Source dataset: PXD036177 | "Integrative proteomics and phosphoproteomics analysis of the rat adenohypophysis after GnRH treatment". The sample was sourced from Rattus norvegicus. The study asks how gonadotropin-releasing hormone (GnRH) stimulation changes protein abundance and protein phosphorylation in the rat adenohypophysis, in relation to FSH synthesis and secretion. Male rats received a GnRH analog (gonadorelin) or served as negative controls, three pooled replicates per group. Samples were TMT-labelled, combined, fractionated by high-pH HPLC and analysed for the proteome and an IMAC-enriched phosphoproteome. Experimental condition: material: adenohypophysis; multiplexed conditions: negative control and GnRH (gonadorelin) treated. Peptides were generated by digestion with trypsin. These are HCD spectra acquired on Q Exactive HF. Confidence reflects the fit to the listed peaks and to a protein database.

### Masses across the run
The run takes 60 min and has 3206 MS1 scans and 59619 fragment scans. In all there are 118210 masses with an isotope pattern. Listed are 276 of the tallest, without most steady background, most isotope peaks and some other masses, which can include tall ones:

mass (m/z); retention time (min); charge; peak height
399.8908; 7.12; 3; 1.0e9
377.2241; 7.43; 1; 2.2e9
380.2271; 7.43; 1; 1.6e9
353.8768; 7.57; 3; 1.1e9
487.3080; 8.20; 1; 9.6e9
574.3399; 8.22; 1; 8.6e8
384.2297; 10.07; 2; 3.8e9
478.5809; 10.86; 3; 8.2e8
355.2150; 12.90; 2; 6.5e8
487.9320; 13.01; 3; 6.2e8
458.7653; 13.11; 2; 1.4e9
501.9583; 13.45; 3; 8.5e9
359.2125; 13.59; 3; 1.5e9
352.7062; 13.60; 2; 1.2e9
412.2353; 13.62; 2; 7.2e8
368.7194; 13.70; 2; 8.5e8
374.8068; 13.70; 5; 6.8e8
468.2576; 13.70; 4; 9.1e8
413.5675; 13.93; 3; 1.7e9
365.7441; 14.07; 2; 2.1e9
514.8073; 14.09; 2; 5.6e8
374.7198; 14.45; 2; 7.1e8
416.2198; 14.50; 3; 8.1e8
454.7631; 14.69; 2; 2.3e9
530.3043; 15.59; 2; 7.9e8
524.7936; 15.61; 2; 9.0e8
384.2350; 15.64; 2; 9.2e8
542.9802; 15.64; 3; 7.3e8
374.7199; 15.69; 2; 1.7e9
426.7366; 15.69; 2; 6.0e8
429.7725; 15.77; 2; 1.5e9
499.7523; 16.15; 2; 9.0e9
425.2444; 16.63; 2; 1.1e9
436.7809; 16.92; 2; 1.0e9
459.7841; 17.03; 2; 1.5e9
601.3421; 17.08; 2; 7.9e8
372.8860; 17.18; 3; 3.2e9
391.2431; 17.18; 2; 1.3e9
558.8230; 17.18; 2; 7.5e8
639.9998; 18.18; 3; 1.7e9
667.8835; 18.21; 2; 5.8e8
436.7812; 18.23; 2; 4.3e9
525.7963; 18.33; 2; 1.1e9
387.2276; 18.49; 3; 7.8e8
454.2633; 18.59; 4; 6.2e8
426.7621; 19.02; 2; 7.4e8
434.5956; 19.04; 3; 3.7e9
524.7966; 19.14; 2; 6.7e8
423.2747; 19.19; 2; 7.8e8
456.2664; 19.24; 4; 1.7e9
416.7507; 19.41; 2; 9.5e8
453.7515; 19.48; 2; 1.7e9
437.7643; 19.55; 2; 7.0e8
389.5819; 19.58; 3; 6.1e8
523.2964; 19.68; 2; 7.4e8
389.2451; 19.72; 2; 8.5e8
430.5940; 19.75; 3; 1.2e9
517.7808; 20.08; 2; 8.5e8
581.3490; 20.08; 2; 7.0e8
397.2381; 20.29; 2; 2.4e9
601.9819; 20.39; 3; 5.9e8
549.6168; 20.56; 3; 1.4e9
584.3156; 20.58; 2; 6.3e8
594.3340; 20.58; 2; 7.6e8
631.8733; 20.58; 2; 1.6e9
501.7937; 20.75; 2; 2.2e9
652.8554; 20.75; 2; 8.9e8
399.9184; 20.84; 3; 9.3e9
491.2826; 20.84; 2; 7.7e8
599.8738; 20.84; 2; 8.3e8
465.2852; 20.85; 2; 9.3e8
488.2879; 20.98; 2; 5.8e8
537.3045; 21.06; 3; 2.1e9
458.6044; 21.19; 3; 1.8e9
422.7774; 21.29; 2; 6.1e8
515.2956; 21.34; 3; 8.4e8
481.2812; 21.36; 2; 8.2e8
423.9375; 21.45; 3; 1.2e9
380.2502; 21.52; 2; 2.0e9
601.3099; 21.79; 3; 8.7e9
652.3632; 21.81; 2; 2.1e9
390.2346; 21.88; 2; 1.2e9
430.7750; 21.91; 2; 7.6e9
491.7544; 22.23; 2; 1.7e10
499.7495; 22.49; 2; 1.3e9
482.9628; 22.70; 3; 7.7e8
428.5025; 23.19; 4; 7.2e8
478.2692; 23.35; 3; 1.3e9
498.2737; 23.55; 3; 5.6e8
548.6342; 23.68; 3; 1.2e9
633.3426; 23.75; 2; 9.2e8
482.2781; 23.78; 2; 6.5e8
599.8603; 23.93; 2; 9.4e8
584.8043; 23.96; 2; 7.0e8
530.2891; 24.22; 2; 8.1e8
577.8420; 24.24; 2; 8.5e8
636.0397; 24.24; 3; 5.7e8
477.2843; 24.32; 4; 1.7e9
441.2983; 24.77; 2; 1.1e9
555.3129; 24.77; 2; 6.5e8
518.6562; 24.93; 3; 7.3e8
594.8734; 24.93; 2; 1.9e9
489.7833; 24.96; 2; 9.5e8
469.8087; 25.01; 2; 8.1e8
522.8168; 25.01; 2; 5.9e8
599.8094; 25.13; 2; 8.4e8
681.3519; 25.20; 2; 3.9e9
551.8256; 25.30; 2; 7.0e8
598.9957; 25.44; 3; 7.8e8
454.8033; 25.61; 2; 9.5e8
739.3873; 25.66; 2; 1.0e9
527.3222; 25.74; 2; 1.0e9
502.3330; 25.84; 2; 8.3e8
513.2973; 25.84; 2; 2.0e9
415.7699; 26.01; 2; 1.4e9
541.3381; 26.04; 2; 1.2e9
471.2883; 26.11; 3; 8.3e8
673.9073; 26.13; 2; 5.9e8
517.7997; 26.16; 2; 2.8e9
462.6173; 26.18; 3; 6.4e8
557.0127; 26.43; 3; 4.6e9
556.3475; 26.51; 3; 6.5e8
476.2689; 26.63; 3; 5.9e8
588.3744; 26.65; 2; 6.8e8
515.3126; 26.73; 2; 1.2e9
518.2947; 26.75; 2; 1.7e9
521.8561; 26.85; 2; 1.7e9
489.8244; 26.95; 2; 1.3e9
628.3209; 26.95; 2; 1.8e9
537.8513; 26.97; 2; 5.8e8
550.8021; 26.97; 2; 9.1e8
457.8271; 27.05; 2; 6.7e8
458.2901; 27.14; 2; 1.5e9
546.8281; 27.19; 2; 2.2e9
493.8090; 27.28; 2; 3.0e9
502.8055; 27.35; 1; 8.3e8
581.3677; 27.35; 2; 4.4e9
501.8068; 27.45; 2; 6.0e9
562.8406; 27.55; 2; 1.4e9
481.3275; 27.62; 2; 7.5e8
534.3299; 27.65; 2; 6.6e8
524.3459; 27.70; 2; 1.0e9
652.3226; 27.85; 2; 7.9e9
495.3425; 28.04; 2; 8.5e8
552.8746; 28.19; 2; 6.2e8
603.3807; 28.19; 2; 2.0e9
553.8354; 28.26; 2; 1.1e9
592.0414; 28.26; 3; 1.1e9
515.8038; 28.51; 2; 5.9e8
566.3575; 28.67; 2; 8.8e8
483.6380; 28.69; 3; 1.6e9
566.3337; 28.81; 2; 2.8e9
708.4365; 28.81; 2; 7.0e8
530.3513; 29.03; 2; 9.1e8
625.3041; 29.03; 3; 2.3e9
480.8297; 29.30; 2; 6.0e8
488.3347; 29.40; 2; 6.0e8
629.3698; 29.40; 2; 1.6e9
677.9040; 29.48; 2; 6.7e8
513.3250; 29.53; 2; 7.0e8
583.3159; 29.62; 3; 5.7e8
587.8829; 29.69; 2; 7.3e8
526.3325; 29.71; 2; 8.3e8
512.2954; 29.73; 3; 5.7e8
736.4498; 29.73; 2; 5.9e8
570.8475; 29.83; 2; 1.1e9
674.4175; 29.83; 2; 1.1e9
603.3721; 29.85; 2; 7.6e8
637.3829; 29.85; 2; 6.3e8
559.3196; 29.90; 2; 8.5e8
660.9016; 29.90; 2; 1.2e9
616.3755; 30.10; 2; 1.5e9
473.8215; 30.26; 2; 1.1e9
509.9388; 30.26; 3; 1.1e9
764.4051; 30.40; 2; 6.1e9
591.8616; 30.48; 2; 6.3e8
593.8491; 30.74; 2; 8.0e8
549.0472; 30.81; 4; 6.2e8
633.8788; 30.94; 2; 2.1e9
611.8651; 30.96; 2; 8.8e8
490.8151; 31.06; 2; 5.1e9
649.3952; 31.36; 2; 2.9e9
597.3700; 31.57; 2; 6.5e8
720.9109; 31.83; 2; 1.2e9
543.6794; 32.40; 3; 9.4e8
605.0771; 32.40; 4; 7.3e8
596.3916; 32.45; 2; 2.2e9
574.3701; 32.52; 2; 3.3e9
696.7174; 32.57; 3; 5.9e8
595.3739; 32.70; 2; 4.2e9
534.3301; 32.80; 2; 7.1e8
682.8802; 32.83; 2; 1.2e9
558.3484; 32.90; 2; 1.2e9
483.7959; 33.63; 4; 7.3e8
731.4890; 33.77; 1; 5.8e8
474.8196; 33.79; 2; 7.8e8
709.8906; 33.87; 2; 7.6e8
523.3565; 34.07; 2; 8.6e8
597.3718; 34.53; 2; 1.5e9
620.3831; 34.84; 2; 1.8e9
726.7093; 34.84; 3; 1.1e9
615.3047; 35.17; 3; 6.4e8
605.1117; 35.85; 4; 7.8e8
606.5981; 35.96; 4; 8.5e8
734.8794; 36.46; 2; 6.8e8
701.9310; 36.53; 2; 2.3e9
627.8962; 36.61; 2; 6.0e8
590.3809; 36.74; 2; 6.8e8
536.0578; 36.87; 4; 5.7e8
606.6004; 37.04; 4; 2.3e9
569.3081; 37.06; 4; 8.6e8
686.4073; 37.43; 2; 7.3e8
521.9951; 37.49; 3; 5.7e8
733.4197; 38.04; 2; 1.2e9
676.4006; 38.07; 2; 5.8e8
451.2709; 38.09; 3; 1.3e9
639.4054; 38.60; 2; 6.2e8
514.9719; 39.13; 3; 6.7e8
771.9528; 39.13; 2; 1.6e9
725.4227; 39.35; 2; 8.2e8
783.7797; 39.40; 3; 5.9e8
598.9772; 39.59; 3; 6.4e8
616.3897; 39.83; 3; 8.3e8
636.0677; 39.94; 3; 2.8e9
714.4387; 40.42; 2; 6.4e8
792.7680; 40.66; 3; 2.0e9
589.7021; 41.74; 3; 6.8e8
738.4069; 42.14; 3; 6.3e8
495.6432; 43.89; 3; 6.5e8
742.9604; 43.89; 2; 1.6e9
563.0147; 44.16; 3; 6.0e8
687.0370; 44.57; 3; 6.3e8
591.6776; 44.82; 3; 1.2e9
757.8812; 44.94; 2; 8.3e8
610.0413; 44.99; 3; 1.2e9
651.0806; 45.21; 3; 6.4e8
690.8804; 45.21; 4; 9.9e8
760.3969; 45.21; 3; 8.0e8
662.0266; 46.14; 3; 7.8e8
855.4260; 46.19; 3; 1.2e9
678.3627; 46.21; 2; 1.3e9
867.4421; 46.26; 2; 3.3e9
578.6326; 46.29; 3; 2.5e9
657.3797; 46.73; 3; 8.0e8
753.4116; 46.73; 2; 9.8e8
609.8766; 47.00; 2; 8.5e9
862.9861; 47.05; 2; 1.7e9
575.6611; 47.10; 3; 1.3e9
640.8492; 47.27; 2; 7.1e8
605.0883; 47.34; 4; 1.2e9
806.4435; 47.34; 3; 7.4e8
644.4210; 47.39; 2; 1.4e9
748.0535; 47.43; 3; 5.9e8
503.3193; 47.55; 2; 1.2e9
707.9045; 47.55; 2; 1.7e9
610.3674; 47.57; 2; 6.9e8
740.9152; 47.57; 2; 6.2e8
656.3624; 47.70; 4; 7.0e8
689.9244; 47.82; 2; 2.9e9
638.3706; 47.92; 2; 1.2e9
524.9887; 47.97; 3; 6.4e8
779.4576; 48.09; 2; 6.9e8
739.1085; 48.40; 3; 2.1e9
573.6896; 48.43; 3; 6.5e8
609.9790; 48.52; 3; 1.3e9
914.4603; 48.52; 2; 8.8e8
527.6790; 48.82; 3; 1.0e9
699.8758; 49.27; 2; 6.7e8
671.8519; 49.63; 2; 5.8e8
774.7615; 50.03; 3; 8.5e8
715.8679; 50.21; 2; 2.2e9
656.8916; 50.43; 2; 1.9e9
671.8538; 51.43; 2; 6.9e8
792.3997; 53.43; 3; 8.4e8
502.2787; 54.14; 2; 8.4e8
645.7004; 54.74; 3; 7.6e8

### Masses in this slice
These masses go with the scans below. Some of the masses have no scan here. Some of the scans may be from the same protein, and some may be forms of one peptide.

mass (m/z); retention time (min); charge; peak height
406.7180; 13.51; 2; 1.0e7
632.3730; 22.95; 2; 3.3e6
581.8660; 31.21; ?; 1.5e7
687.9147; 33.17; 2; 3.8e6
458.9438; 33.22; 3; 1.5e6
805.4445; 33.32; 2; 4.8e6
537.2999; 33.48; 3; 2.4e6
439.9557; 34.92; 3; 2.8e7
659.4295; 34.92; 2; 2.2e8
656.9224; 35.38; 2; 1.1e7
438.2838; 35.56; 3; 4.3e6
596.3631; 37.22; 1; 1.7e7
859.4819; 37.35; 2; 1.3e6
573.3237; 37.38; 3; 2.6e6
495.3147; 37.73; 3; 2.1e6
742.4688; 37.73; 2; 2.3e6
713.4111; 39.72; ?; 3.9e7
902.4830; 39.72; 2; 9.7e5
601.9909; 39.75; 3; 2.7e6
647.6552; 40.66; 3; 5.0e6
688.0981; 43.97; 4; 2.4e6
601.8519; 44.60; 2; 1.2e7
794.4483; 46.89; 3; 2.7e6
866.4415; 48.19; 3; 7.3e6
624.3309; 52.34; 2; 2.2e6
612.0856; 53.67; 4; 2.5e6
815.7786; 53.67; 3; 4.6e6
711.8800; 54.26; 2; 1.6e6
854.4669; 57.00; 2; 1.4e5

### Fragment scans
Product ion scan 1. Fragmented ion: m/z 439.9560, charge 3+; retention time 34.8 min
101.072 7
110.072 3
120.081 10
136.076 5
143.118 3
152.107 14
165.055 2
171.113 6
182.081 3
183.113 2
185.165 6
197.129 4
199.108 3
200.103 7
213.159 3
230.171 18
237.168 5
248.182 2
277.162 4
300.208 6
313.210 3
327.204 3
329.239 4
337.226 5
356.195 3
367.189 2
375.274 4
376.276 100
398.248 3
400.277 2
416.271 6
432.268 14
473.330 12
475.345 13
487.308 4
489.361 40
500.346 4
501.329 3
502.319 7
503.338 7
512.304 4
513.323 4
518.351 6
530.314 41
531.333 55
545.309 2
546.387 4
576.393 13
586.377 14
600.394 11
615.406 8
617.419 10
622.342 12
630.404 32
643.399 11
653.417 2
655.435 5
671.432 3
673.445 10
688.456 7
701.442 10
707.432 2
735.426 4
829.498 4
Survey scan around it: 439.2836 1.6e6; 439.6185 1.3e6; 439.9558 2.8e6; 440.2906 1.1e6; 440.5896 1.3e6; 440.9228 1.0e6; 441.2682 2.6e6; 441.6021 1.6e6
Potential peptides:
1) (+229.16)-TTVVAQLK(+229.16) | secure, 99%
Explained peaks:
376.276: y1
489.361: y2
617.419: y3
688.456: y4
432.268: b2
531.333: b3
630.404: b4
701.442: b5
829.498: b6
600.394: y3-17
671.432: y4-17
513.323: b3-18
503.338: a3
673.445: a5
143.118: internal VA-28
171.113: internal VA
200.103: internal AQ
101.072: Q immonium
230.171: cleaved tag

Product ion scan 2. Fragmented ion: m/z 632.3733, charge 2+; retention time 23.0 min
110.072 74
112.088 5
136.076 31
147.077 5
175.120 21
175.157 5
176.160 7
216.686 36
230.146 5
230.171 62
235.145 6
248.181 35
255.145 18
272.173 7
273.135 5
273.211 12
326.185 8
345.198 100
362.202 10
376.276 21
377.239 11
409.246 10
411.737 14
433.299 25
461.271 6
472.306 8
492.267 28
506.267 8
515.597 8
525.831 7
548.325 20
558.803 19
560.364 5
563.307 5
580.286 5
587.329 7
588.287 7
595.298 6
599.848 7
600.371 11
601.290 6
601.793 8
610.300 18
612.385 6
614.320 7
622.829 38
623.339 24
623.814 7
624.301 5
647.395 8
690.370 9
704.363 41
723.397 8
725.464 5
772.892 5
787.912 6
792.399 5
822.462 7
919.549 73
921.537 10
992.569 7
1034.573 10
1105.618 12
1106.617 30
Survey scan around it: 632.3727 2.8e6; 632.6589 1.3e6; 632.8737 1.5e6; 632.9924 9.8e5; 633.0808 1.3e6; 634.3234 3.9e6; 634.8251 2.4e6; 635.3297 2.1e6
Potential peptides:
1) (+229.16)-DVVQLHAPR | outside chance, 25%
Explained peaks:
175.120: y1
272.173: y2
919.549: y8
345.198: b1
921.537: b6
461.271: b6(2+)
992.569: b7
255.145: y2-17
326.185: y3-17
110.072: H immonium
112.088: R-17 immonium
230.171: cleaved tag

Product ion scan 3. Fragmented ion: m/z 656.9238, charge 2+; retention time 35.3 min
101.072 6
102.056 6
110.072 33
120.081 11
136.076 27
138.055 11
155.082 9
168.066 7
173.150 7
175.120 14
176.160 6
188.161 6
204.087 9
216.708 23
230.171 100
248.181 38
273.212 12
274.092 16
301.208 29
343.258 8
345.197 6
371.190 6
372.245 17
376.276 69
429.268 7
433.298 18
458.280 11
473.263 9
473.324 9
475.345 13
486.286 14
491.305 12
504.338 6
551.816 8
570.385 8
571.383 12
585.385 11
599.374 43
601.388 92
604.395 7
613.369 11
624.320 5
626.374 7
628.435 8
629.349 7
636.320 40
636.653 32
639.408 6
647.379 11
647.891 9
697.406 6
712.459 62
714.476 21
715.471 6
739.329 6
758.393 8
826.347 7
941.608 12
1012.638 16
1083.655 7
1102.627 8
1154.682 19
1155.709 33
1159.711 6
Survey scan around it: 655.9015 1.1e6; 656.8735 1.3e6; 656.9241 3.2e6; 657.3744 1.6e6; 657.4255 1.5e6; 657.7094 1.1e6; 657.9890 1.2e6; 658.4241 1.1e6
Potential peptides:
1) (+229.16)-AAGGLLPAGK(+229.16) | secure, 99%
Explained peaks:
376.276: y1
433.298: y2
504.338: y3
601.388: y4
714.476: y5
941.608: y8
1012.638: y9
301.208: b1
372.245: b2
429.268: b3
486.286: b4
599.374: b5
712.459: b6
273.212: a1
571.383: a5
230.171: cleaved tag

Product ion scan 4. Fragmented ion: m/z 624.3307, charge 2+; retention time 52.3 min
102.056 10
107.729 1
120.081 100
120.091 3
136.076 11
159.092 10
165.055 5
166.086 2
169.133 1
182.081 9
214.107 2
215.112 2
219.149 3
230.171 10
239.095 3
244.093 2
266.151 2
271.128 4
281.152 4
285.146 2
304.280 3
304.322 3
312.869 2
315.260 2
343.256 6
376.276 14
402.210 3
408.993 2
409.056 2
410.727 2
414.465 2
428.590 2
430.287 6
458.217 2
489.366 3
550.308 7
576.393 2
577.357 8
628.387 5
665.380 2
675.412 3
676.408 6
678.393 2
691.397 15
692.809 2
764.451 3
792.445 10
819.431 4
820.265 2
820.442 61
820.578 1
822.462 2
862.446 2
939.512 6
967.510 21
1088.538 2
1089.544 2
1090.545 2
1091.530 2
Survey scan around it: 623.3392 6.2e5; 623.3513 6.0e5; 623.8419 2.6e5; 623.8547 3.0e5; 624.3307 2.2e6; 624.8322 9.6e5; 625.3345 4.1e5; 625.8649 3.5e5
Potential peptides:
1) (+229.16)-ISFNEFVY | secure, 99%
Explained peaks:
182.081: y1
281.152: y2
343.256: b1
430.287: b2
577.357: b3
691.397: b4
820.442: b5
967.510: b6
315.260: a1
792.445: a5
939.512: a6
244.093: internal NE
102.056: E immonium
120.081: F immonium
136.076: Y immonium
230.171: cleaved tag

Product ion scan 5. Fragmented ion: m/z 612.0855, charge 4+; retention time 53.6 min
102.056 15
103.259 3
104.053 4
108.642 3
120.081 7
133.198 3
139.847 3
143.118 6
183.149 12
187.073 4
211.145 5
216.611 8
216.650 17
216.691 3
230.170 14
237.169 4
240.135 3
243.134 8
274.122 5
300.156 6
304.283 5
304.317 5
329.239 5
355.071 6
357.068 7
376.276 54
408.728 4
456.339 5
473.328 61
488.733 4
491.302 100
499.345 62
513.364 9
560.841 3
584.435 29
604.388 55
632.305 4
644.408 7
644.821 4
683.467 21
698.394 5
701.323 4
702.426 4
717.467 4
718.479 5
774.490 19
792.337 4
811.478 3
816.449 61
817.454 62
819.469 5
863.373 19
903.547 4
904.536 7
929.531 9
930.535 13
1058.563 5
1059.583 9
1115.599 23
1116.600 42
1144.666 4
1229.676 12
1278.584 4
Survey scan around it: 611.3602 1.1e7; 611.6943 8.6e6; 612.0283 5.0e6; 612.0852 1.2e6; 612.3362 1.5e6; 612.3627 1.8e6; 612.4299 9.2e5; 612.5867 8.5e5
Potential peptides:
1) (+229.16)-GTDEC(+57.02)AIESIAMAAIPIPK(+229.16) | probable, 90%
Explained peaks:
376.276: y1
473.328: y2
237.169: y2(2+)
683.467: y4
632.305: b4
792.337: b5
863.373: b6
102.056: E immonium
104.053: M immonium
230.170: cleaved tag
Looks chimeric with: (+229.16)-LLGMGDIEGLIDK(+229.16) (3+), giving b2 456.339, y2 491.302, y3 604.388, y4 717.467, y5 774.490, b6 816.449, b7 929.531, b9 1115.599

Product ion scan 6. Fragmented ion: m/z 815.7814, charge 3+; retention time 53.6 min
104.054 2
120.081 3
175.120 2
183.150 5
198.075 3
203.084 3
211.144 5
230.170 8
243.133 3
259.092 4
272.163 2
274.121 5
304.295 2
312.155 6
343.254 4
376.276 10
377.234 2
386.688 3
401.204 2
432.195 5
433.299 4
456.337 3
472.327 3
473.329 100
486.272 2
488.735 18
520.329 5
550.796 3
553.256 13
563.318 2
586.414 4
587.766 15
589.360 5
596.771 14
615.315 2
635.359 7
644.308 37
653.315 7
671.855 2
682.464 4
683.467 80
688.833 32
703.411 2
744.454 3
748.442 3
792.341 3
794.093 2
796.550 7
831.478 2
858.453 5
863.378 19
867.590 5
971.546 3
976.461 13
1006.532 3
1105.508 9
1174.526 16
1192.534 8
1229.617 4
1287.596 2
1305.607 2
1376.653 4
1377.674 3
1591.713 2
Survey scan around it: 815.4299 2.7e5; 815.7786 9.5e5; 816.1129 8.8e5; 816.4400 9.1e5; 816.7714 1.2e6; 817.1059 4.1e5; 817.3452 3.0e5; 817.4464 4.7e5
The same neutral mass as scan 5, in a different charge state and at about the same time. Shared peaks include scan 5's b5, b6, y1, y2 and y4.
Potential peptides:
1) (+229.16)-GTDEC(+57.02)AIESIAMAAIPIPK(+229.16) | secure, 99%
Explained peaks:
376.276: y1
473.329: y2
586.414: y3
683.467: y4
796.550: y5
867.590: y6
792.341: b5
863.378: b6
976.461: b7
1105.508: b8
1192.534: b9
1376.653: b11
1174.526: b9-18
183.150: internal IP-28
203.084: internal AM
211.144: internal IP
243.133: internal IE
272.163: internal SIA
274.121: internal AMA
401.204: internal AIES
104.054: M immonium
230.170: cleaved tag

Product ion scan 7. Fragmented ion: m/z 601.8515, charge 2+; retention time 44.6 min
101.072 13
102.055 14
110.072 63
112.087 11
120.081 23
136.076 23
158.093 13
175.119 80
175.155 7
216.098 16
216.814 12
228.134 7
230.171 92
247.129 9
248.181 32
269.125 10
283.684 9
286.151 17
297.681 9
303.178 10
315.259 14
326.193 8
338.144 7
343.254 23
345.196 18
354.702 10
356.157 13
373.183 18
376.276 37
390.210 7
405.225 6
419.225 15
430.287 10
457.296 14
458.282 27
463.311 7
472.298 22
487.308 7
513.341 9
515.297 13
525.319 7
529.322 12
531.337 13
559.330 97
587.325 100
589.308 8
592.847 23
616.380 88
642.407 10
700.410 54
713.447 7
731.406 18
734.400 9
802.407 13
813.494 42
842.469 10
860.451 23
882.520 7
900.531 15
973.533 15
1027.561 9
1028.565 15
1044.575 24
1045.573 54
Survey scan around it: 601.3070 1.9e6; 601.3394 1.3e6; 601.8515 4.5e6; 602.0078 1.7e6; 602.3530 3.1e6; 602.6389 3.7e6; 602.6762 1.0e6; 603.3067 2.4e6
Potential peptides:
1) (+229.16)-LEDLLSQR | secure, 99%
Explained peaks:
175.119: y1
303.178: y2
390.210: y3
616.380: y5
731.406: y6
860.451: y7
343.254: b1
472.298: b2
587.325: b3
700.410: b4
813.494: b5
900.531: b6
158.093: y1-17
286.151: y2-17
373.183: y3-17
882.520: b6-18
315.259: a1
559.330: a3
592.847: precursor-18(2+)
216.098: internal SQ
101.072: Q immonium
102.055: E immonium
112.087: R-17 immonium
230.171: cleaved tag

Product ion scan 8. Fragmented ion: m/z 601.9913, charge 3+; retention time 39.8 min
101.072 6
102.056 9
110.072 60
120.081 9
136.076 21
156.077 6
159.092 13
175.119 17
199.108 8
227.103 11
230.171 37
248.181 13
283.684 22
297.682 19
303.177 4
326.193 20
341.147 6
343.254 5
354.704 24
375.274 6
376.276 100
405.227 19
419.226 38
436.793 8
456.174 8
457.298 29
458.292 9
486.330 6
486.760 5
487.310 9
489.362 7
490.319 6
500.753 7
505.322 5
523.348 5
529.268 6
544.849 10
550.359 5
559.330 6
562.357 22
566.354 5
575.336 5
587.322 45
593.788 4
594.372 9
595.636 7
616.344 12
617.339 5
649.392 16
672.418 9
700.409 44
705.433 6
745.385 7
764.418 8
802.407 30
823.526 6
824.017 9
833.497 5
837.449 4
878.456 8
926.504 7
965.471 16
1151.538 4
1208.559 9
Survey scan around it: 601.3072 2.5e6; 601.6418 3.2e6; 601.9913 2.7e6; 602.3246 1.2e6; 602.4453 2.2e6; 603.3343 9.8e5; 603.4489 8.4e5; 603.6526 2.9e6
Potential peptides:
1) (+229.16)-VEEIPENDSWK(+229.16) | secure, 99%
Explained peaks:
376.276: y1
562.357: y2
649.392: y3
764.418: y4
878.456: y5
587.322: b3
700.409: b4
926.504: b6
559.330: a3
672.418: a4
341.147: internal PEN
456.174: internal PEND
102.056: E immonium
159.092: W immonium
230.171: cleaved tag
Looks chimeric with: (+229.16)-IGGHGGEYGEEALQR (3+), giving y1 175.119, y2 303.177, b3 457.298, y5 616.344, y6 745.385, y7 802.407, y8 965.471, y10 1151.538, y11 1208.559

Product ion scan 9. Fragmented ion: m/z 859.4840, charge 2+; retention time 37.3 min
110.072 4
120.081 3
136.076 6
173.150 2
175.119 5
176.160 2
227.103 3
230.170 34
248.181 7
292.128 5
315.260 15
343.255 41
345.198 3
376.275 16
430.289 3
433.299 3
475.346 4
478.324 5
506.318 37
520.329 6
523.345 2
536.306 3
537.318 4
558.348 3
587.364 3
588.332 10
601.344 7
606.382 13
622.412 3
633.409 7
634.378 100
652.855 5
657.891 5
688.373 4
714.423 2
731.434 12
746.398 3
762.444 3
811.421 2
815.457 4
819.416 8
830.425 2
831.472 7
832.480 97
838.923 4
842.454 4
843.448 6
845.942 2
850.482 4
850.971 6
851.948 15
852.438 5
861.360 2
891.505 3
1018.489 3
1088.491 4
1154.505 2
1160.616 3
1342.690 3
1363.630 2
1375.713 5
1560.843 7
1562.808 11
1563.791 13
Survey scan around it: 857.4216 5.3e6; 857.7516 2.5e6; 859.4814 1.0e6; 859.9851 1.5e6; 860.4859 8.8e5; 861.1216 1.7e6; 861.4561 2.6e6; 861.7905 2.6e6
Potential peptides:
1) (+229.16)-ISQGSSGSYFVK(+229.16) | secure, 99%
Explained peaks:
376.275: y1
475.346: y2
622.412: y3
1160.616: y9
1375.713: y11
343.255: b1
430.289: b2
558.348: b3
1342.690: b11
315.260: a1
850.482: precursor-18(2+)
850.971: precursor-17(2+)
120.081: F immonium
136.076: Y immonium
230.170: cleaved tag

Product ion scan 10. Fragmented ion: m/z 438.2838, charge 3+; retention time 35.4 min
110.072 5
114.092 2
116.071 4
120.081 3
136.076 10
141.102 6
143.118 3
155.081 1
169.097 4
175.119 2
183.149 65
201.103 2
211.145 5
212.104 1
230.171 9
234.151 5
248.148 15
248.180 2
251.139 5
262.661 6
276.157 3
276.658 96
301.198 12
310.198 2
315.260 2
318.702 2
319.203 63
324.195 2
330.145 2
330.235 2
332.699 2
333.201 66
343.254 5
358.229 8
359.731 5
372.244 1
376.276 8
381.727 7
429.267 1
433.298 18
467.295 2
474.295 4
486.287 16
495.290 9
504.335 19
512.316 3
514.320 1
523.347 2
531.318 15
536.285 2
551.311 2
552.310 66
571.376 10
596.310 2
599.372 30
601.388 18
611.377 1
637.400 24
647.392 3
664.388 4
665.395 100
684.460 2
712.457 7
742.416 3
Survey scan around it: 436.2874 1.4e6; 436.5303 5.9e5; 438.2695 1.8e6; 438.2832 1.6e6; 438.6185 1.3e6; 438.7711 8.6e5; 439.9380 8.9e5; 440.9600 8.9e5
Same neutral mass as scan 3, at another charge and at about the same time. The peaks in common include scan 3's b3, b4, b5, b6, y1, y2, y3 and y4.
Potential peptides:
1) (+229.16)-AAGGLLPAGK(+229.16) | secure, 99%
Explained peaks:
376.276: y1
433.298: y2
504.335: y3
601.388: y4
301.198: y4(2+)
372.244: b2
429.267: b3
486.287: b4
599.372: b5
712.457: b6
571.376: a5
684.460: a6
230.171: cleaved tag

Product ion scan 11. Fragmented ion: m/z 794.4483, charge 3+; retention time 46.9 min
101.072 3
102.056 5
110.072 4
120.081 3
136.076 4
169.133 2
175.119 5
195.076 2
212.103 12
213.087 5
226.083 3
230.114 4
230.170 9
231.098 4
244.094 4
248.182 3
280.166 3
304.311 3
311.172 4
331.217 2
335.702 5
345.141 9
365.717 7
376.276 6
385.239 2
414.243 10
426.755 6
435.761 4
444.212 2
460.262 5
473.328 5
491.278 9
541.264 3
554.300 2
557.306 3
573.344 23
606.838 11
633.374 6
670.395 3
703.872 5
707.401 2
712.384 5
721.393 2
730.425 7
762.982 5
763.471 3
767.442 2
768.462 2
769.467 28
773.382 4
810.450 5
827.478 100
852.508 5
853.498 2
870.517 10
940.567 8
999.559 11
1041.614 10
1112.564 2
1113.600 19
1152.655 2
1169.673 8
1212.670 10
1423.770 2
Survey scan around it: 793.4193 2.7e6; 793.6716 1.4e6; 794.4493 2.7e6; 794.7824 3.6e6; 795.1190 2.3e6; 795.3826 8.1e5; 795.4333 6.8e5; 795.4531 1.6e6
Potential peptides:
1) (+229.16)-TELPVTENVQTIPPPYVVR | secure, 99%
Explained peaks:
175.119: y1
633.374: y5
730.425: y6
365.717: y6(2+)
827.478: y7
414.243: y7(2+)
940.567: y8
1041.614: y9
1169.673: y10
331.217: b1
460.262: b2
573.344: b3
670.395: b4
769.467: b5
870.517: b6
999.559: b7
1113.600: b8
1212.670: b9
810.450: y7-17
852.508: b6-18
1423.770: b11-18
212.103: internal QT-18
213.087: internal TE-18
226.083: internal EN-18
230.114: internal QT
231.098: internal TE
244.094: internal EN
345.141: internal TEN
444.212: internal VTEN
541.264: internal PVTEN
554.300: internal PPPYV
101.072: Q immonium
102.056: E immonium
136.076: Y immonium
230.170: cleaved tag

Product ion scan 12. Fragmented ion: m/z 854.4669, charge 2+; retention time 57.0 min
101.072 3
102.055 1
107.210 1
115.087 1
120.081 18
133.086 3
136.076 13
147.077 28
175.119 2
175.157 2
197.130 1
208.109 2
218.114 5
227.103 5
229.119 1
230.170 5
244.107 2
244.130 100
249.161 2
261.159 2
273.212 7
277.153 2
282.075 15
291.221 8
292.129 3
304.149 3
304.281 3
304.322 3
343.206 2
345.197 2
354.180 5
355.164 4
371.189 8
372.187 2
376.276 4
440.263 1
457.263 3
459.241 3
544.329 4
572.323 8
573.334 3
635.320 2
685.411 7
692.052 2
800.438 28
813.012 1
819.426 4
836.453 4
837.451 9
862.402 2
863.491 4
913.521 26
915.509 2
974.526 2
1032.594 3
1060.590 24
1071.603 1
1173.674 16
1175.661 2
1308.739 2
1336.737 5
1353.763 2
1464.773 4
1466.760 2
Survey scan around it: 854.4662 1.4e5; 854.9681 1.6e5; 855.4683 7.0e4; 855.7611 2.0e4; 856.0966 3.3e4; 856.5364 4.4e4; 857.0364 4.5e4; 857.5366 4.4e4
Potential peptides:
1) (+229.16)-DNIIDLFLYQPQ | secure, 99%
Explained peaks:
147.077: y1
244.130: y2
372.187: y3
345.197: b1
459.241: b2
572.323: b3
685.411: b4
800.438: b5
913.521: b6
1060.590: b7
1173.674: b8
1336.737: b9
227.103: y2-17
354.180: y3-18
355.164: y3-17
544.329: a3
1032.594: a7
1308.739: a9
229.119: internal ID
249.161: internal LY-28
261.159: internal LF
277.153: internal LY
292.129: internal YQ
101.072: Q immonium
120.081: F immonium
136.076: Y immonium
230.170: cleaved tag

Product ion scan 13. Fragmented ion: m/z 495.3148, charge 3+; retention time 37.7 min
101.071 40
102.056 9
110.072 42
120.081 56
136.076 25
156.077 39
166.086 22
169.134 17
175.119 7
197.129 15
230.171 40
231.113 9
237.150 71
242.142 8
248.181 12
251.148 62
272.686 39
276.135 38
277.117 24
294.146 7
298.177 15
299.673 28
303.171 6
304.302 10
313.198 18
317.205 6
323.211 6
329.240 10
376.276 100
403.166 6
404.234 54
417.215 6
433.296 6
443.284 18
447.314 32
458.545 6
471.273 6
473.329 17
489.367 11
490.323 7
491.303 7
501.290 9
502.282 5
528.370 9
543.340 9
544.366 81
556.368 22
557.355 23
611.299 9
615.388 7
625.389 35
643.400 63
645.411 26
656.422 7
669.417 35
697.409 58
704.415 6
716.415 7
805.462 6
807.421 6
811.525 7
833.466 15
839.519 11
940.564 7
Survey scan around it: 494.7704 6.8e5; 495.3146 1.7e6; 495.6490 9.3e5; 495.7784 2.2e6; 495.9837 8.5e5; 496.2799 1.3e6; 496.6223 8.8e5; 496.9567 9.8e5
Potential peptides:
1) (+229.16)-VNLSPVTPAK(+229.16) | secure, 99%
Explained peaks:
376.276: y1
447.314: y2
544.366: y3
272.686: y3(2+)
645.411: y4
323.211: y4(2+)
329.240: b1
443.284: b2
556.368: b3
643.400: b4
839.519: b6
940.564: b7
625.389: b4-18
528.370: a3
811.525: a6
298.177: internal LSP
230.171: cleaved tag

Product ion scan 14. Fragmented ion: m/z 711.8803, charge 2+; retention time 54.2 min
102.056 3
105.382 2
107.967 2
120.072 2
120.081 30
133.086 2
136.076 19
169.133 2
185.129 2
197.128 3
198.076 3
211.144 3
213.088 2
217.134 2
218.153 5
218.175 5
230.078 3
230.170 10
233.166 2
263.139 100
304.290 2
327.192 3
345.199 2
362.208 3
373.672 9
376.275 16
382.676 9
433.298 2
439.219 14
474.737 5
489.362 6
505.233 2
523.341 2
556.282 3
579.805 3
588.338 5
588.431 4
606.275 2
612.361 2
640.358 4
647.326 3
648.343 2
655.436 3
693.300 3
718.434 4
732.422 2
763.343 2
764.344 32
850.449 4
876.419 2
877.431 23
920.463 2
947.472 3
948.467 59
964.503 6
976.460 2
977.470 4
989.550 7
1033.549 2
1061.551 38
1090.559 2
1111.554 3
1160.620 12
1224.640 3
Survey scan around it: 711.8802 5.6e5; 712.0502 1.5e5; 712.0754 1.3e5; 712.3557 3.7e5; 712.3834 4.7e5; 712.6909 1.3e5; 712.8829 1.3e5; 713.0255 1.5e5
Potential peptides:
1) (+229.16)-DC(+57.02)TSALALVPF | secure, 99%
Explained peaks:
263.139: y2
362.208: y3
345.199: b1
505.233: b2
606.275: b3
693.300: b4
764.344: b5
877.431: b6
948.467: b7
1061.551: b8
1160.620: b9
1033.549: a8
169.133: internal VP-28
185.129: internal AL
197.128: internal VP
120.081: F immonium
230.170: cleaved tag

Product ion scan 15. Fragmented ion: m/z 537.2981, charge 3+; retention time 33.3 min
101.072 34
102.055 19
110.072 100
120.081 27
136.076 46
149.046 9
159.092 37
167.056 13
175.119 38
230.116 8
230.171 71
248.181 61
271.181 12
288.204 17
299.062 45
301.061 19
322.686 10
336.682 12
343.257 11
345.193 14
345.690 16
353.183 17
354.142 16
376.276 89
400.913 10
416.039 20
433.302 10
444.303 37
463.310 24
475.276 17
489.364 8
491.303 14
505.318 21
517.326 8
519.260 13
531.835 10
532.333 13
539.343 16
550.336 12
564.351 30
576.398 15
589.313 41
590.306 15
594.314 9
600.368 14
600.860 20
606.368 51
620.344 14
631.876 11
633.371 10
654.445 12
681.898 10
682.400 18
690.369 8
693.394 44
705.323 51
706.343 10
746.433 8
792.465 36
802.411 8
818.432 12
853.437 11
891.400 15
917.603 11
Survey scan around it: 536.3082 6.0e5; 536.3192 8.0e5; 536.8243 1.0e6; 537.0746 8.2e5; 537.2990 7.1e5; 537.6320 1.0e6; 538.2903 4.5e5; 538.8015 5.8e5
Potential peptides:
1) (+229.16)-STGNTQVEYIIR | secure, 99%
Explained peaks:
175.119: y1
288.204: y2
564.351: y4
693.394: y5
792.465: y6
475.276: b3
589.313: b4
690.369: b5
818.432: b6
271.181: y2-17
101.072: Q immonium
102.055: E immonium
136.076: Y immonium
230.171: cleaved tag

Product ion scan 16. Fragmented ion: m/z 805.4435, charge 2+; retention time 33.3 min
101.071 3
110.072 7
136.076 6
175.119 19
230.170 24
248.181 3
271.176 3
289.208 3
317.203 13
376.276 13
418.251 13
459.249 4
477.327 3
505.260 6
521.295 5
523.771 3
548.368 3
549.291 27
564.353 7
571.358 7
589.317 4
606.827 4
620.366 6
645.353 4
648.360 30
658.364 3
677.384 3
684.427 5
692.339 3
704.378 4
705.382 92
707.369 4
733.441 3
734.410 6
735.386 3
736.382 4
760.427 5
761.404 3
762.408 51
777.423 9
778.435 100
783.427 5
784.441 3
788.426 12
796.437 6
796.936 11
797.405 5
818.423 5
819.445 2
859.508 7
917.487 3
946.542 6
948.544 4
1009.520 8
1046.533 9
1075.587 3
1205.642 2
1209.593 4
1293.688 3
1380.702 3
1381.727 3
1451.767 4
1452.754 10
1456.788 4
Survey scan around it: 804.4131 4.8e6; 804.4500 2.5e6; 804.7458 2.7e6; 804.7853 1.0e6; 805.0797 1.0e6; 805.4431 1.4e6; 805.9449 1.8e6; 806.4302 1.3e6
Same neutral mass as scan 15, at another charge and at about the same time. Recurring here: that scan's b4, b6, y1 and y4.
Potential peptides:
1) (+229.16)-STGNTQVEYIIR | secure, 99%
Explained peaks:
175.119: y1
564.353: y4
1293.688: y11
317.203: b1
418.251: b2
589.317: b4
818.423: b6
917.487: b7
1046.533: b8
1209.593: b9
271.176: y2-17
289.208: a1
796.437: precursor-18(2+)
796.936: precursor-17(2+)
101.071: Q immonium
136.076: Y immonium
230.170: cleaved tag
Looks chimeric with: (+229.16)-LLDEGHDPVHESPVDTAK(+229.16) (3+), giving y1 376.276, y6 859.508, y7 946.542, b7 1009.520, y8 1075.587, b9 1205.642

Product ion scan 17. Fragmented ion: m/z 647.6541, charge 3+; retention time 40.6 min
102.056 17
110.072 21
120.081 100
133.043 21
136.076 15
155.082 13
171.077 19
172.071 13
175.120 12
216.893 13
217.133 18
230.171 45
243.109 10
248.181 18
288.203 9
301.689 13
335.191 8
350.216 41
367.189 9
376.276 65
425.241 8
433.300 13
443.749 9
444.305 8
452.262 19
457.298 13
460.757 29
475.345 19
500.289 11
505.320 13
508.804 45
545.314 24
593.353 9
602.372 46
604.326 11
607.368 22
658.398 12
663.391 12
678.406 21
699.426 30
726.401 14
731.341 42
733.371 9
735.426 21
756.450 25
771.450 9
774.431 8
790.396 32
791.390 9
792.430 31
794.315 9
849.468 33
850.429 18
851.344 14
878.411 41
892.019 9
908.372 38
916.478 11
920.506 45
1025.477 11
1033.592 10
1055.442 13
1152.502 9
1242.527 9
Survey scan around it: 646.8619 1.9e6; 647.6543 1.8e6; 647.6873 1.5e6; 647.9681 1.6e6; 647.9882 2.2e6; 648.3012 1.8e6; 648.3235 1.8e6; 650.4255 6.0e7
Potential peptides:
1) (+229.16)-EEENFFC(+57.02)GPPEK(+229.16) | secure, 99%
Explained peaks:
376.276: y1
505.320: y2
602.372: y3
301.689: y3(2+)
699.426: y4
350.216: y4(2+)
756.450: y5
916.478: y6
731.341: b4
878.411: b5
1025.477: b6
1242.527: b8
102.056: E immonium
120.081: F immonium
133.043: C(cam) immonium
230.171: cleaved tag

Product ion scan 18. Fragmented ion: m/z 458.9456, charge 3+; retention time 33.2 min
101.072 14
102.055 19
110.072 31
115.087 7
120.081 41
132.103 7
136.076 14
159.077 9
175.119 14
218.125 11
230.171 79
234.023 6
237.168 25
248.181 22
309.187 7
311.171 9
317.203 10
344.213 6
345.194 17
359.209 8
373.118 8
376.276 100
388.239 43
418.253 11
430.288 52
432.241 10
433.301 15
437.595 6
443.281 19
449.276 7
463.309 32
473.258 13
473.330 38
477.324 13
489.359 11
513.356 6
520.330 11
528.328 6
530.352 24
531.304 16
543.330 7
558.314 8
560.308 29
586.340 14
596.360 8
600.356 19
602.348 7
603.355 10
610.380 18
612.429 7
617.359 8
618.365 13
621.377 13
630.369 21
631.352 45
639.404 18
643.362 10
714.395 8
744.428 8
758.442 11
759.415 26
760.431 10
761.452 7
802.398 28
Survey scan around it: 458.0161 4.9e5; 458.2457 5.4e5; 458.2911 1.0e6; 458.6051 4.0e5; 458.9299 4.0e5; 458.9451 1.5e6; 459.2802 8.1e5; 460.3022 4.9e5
Potential peptides:
1) (+229.16)-AMQALTGPK(+229.16) | secure, 99%
Explained peaks:
376.276: y1
473.330: y2
237.168: y2(2+)
530.352: y3
560.308: b3
631.352: b4
744.428: b5
101.072: Q immonium
230.171: cleaved tag

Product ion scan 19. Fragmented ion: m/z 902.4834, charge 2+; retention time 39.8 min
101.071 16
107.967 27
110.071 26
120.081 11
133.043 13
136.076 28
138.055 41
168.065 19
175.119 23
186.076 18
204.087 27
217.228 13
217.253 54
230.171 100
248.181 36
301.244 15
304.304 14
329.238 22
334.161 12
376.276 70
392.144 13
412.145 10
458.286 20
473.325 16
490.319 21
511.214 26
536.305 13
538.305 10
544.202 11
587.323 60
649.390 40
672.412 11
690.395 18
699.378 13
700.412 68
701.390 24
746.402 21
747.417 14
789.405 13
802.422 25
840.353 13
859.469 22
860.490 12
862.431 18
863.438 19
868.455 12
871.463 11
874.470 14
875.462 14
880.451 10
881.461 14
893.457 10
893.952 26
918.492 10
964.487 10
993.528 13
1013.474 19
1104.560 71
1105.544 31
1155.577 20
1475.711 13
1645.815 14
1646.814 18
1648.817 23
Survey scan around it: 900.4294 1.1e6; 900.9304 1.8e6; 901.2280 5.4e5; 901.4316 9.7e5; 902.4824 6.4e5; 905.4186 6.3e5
Same neutral mass as scan 8, in a different charge state and at about the same time. The peaks in common include scan 8's b3, b4, y1 and y3.
Potential peptides:
1) (+229.16)-VEEIPENDSWK(+229.16) | secure, 98%
Explained peaks:
376.276: y1
649.390: y3
1104.560: y7
1475.711: y10
329.238: b1
458.286: b2
587.323: b3
700.412: b4
1155.577: b8
746.402: y4-18
301.244: a1
672.412: a4
893.457: precursor-18(2+)
893.952: precursor-17(2+)
230.171: cleaved tag

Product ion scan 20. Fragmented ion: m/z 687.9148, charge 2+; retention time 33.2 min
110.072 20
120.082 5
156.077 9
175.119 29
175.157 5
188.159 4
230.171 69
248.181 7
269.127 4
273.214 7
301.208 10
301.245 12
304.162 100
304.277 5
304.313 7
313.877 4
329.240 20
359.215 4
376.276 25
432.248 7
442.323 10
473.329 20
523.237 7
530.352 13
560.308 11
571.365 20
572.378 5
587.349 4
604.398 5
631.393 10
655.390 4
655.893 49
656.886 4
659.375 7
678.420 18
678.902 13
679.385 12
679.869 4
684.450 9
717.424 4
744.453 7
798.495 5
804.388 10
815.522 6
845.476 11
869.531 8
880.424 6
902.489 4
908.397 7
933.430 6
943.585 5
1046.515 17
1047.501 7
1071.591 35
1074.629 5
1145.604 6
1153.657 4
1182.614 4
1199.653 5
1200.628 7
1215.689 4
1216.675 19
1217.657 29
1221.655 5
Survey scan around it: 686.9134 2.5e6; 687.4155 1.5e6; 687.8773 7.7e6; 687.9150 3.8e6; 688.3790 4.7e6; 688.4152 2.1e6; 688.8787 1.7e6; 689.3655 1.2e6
The same neutral mass as scan 18, at another charge and at about the same time. Recurring here: that scan's b3, y1, y2 and y3.
Potential peptides:
1) (+229.16)-AMQALTGPK(+229.16) | secure, 99%
Explained peaks:
376.276: y1
473.329: y2
530.352: y3
631.393: y4
815.522: y6
943.585: y7
1074.629: y8
301.208: b1
432.248: b2
560.308: b3
845.476: b6
902.489: b7
798.495: y6-17
273.214: a1
678.902: precursor-18(2+)
230.171: cleaved tag

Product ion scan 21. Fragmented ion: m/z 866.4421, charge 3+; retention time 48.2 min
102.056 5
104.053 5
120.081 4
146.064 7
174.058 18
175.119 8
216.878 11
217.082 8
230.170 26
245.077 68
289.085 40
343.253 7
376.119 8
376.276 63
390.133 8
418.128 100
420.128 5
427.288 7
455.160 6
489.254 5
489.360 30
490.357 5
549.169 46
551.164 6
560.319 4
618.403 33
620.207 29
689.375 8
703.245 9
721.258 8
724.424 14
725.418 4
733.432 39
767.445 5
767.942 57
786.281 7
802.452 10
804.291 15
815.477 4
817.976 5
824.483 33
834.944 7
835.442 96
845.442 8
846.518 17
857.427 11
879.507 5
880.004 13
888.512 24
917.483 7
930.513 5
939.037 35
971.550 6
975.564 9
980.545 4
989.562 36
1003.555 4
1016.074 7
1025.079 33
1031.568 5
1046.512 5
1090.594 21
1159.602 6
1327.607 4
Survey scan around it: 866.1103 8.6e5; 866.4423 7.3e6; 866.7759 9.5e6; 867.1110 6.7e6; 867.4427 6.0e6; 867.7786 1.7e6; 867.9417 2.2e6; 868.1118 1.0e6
Potential peptides:
1) (+42.01)-MDEMATTQISK(+229.16)DELDELK(+229.16) | secure, 99%
Explained peaks:
376.276: y1
489.360: y2
618.403: y3
733.432: y4
846.518: y5
975.564: y6
1090.594: y7
724.424: y8(2+)
767.942: y9(2+)
824.483: y10(2+)
888.512: y11(2+)
939.037: y12(2+)
989.562: y13(2+)
1025.079: y14(2+)
174.058: b1
289.085: b2
418.128: b3
549.169: b4
620.207: b5
721.258: b6
815.477: y10-18(2+)
879.507: y11-18(2+)
880.004: y11-17(2+)
1016.074: y14-18(2+)
703.245: b6-18
804.291: b7-18
146.064: a1
390.133: a3
217.082: internal DE-28
245.077: internal DE
376.119: internal DEM
102.056: E immonium
104.053: M immonium
230.170: cleaved tag

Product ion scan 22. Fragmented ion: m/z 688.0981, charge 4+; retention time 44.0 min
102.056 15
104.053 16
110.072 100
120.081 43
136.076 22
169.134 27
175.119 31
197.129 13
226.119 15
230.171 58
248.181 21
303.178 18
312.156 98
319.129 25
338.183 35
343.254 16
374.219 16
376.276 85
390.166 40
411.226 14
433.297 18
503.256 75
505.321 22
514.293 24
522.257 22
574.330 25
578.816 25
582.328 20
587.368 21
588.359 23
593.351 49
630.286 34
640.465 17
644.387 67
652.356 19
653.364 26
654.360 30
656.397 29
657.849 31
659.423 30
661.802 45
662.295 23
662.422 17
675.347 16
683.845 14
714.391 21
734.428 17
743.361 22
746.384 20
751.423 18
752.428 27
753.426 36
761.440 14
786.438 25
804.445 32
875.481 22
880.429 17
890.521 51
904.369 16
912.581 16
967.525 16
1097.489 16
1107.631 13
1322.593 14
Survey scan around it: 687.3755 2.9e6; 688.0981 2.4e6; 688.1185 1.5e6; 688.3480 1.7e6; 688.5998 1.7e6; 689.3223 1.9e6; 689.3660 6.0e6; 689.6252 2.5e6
Potential peptides:
1) (+229.16)-LAFTLDHETGLPQGC(+57.02)HIYEYR | secure, 99%
Explained peaks:
175.119: y1
338.183: y2
630.286: y4
880.429: y6
1097.489: y8
1322.593: y10
661.802: y10(2+)
343.254: b1
890.521: b6
514.293: b7(2+)
578.816: b8(2+)
657.849: b10(2+)
714.391: b11(2+)
683.845: precursor-17(4+)
102.056: E immonium
110.072: H immonium
120.081: F immonium
136.076: Y immonium
230.171: cleaved tag

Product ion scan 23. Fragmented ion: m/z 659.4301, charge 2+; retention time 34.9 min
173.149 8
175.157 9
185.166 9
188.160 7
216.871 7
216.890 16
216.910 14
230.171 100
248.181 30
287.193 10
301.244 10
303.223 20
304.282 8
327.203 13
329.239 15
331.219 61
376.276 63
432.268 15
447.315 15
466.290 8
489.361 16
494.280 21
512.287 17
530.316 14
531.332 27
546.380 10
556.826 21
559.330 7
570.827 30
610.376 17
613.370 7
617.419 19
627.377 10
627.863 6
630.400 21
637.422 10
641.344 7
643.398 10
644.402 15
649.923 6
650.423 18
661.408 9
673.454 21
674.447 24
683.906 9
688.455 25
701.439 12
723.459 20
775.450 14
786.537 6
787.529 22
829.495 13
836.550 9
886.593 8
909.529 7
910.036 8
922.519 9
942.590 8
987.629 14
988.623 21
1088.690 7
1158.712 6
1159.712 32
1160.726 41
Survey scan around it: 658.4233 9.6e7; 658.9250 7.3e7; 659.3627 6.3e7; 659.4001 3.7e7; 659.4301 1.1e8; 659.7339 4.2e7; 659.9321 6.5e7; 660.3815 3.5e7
Same neutral mass as scan 1, at another charge and at about the same time. Recurring here: scan 1's b3, b4, b5, b6, y1, y2, y3 and y4.
Potential peptides:
1) (+229.16)-TTVVAQLK(+229.16) | secure, 99%
Explained peaks:
376.276: y1
489.361: y2
617.419: y3
688.455: y4
787.529: y5
886.593: y6
987.629: y7
331.219: b1
432.268: b2
531.332: b3
630.400: b4
701.439: b5
829.495: b6
942.590: b7
303.223: a1
650.423: precursor-18(2+)
230.171: cleaved tag

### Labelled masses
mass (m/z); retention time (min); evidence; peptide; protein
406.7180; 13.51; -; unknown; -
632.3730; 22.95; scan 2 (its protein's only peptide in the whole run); (+229.16)-DVVQLHAPR (only a guess); C17h6orf62, if the peptide is right (rests on one peptide)
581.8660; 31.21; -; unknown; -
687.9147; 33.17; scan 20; (+229.16)-AMQALTGPK(+229.16); Disp2
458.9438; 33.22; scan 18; (+229.16)-AMQALTGPK(+229.16); Disp2
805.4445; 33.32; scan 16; (+229.16)-STGNTQVEYIIR; Ift56
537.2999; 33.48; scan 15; (+229.16)-STGNTQVEYIIR; Ift56
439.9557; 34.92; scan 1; (+229.16)-TTVVAQLK(+229.16); Eif3e
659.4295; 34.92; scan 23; (+229.16)-TTVVAQLK(+229.16); Eif3e
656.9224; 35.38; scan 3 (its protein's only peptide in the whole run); (+229.16)-AAGGLLPAGK(+229.16); Strip1 (rests on one peptide)
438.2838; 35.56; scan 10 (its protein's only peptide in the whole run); (+229.16)-AAGGLLPAGK(+229.16); Strip1 (rests on one peptide)
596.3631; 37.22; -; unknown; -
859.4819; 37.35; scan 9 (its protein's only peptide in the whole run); (+229.16)-ISQGSSGSYFVK(+229.16); Pi4k2b (rests on one peptide)
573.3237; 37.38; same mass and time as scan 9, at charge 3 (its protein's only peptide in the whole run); (+229.16)-ISQGSSGSYFVK(+229.16); Pi4k2b (rests on one peptide)
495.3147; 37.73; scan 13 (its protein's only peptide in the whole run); (+229.16)-VNLSPVTPAK(+229.16); Cracd (rests on one peptide)
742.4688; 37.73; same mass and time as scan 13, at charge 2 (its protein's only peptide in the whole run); (+229.16)-VNLSPVTPAK(+229.16); Cracd (rests on one peptide)
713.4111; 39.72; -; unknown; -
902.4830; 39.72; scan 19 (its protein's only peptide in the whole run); (+229.16)-VEEIPENDSWK(+229.16); Fut11 (rests on one peptide)
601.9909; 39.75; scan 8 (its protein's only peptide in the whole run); (+229.16)-VEEIPENDSWK(+229.16); Fut11 (rests on one peptide)
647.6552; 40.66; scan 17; (+229.16)-EEENFFC(+57.02)GPPEK(+229.16); Disp2
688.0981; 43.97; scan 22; (+229.16)-LAFTLDHETGLPQGC(+57.02)HIYEYR; Dis3l2
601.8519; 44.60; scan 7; (+229.16)-LEDLLSQR; Ift56
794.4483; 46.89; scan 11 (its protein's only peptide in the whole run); (+229.16)-TELPVTENVQTIPPPYVVR; Babam1 (rests on one peptide)
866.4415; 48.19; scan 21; (+42.01)-MDEMATTQISK(+229.16)DELDELK(+229.16); Pls3
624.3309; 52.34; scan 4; (+229.16)-ISFNEFVY; Pls3
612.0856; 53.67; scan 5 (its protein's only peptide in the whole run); (+229.16)-GTDEC(+57.02)AIESIAMAAIPIPK(+229.16); Ctsc (rests on one peptide)
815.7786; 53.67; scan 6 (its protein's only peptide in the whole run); (+229.16)-GTDEC(+57.02)AIESIAMAAIPIPK(+229.16); Ctsc (rests on one peptide)
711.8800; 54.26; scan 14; (+229.16)-DC(+57.02)TSALALVPF; Tomm34
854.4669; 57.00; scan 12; (+229.16)-DNIIDLFLYQPQ; Eif3e

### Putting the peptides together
- Scans 1, 12 and 23: 2 peptides of Eukaryotic translation initiation factor 3 subunit E (Eif3e, Q641X8). These scans cover residues 75-82 and 230-241 of its 445 residues.
- Scans 4 and 21: 2 peptides of Plastin-3 (Pls3, Q63598). These scans cover residues 1-18 and 72-79 of its 630 residues.
- Scans 7, 15 and 16: 2 peptides of Intraflagellar transport protein 56 (Ift56, Q5U2N8). These scans cover residues 30-37 and 530-541 of its 554 residues.
- Scans 17, 18 and 20: 2 peptides of Protein dispatched homolog 2 (Disp2, D3ZBZ6). These scans cover residues 174-182 and 228-239 of its 1346 residues.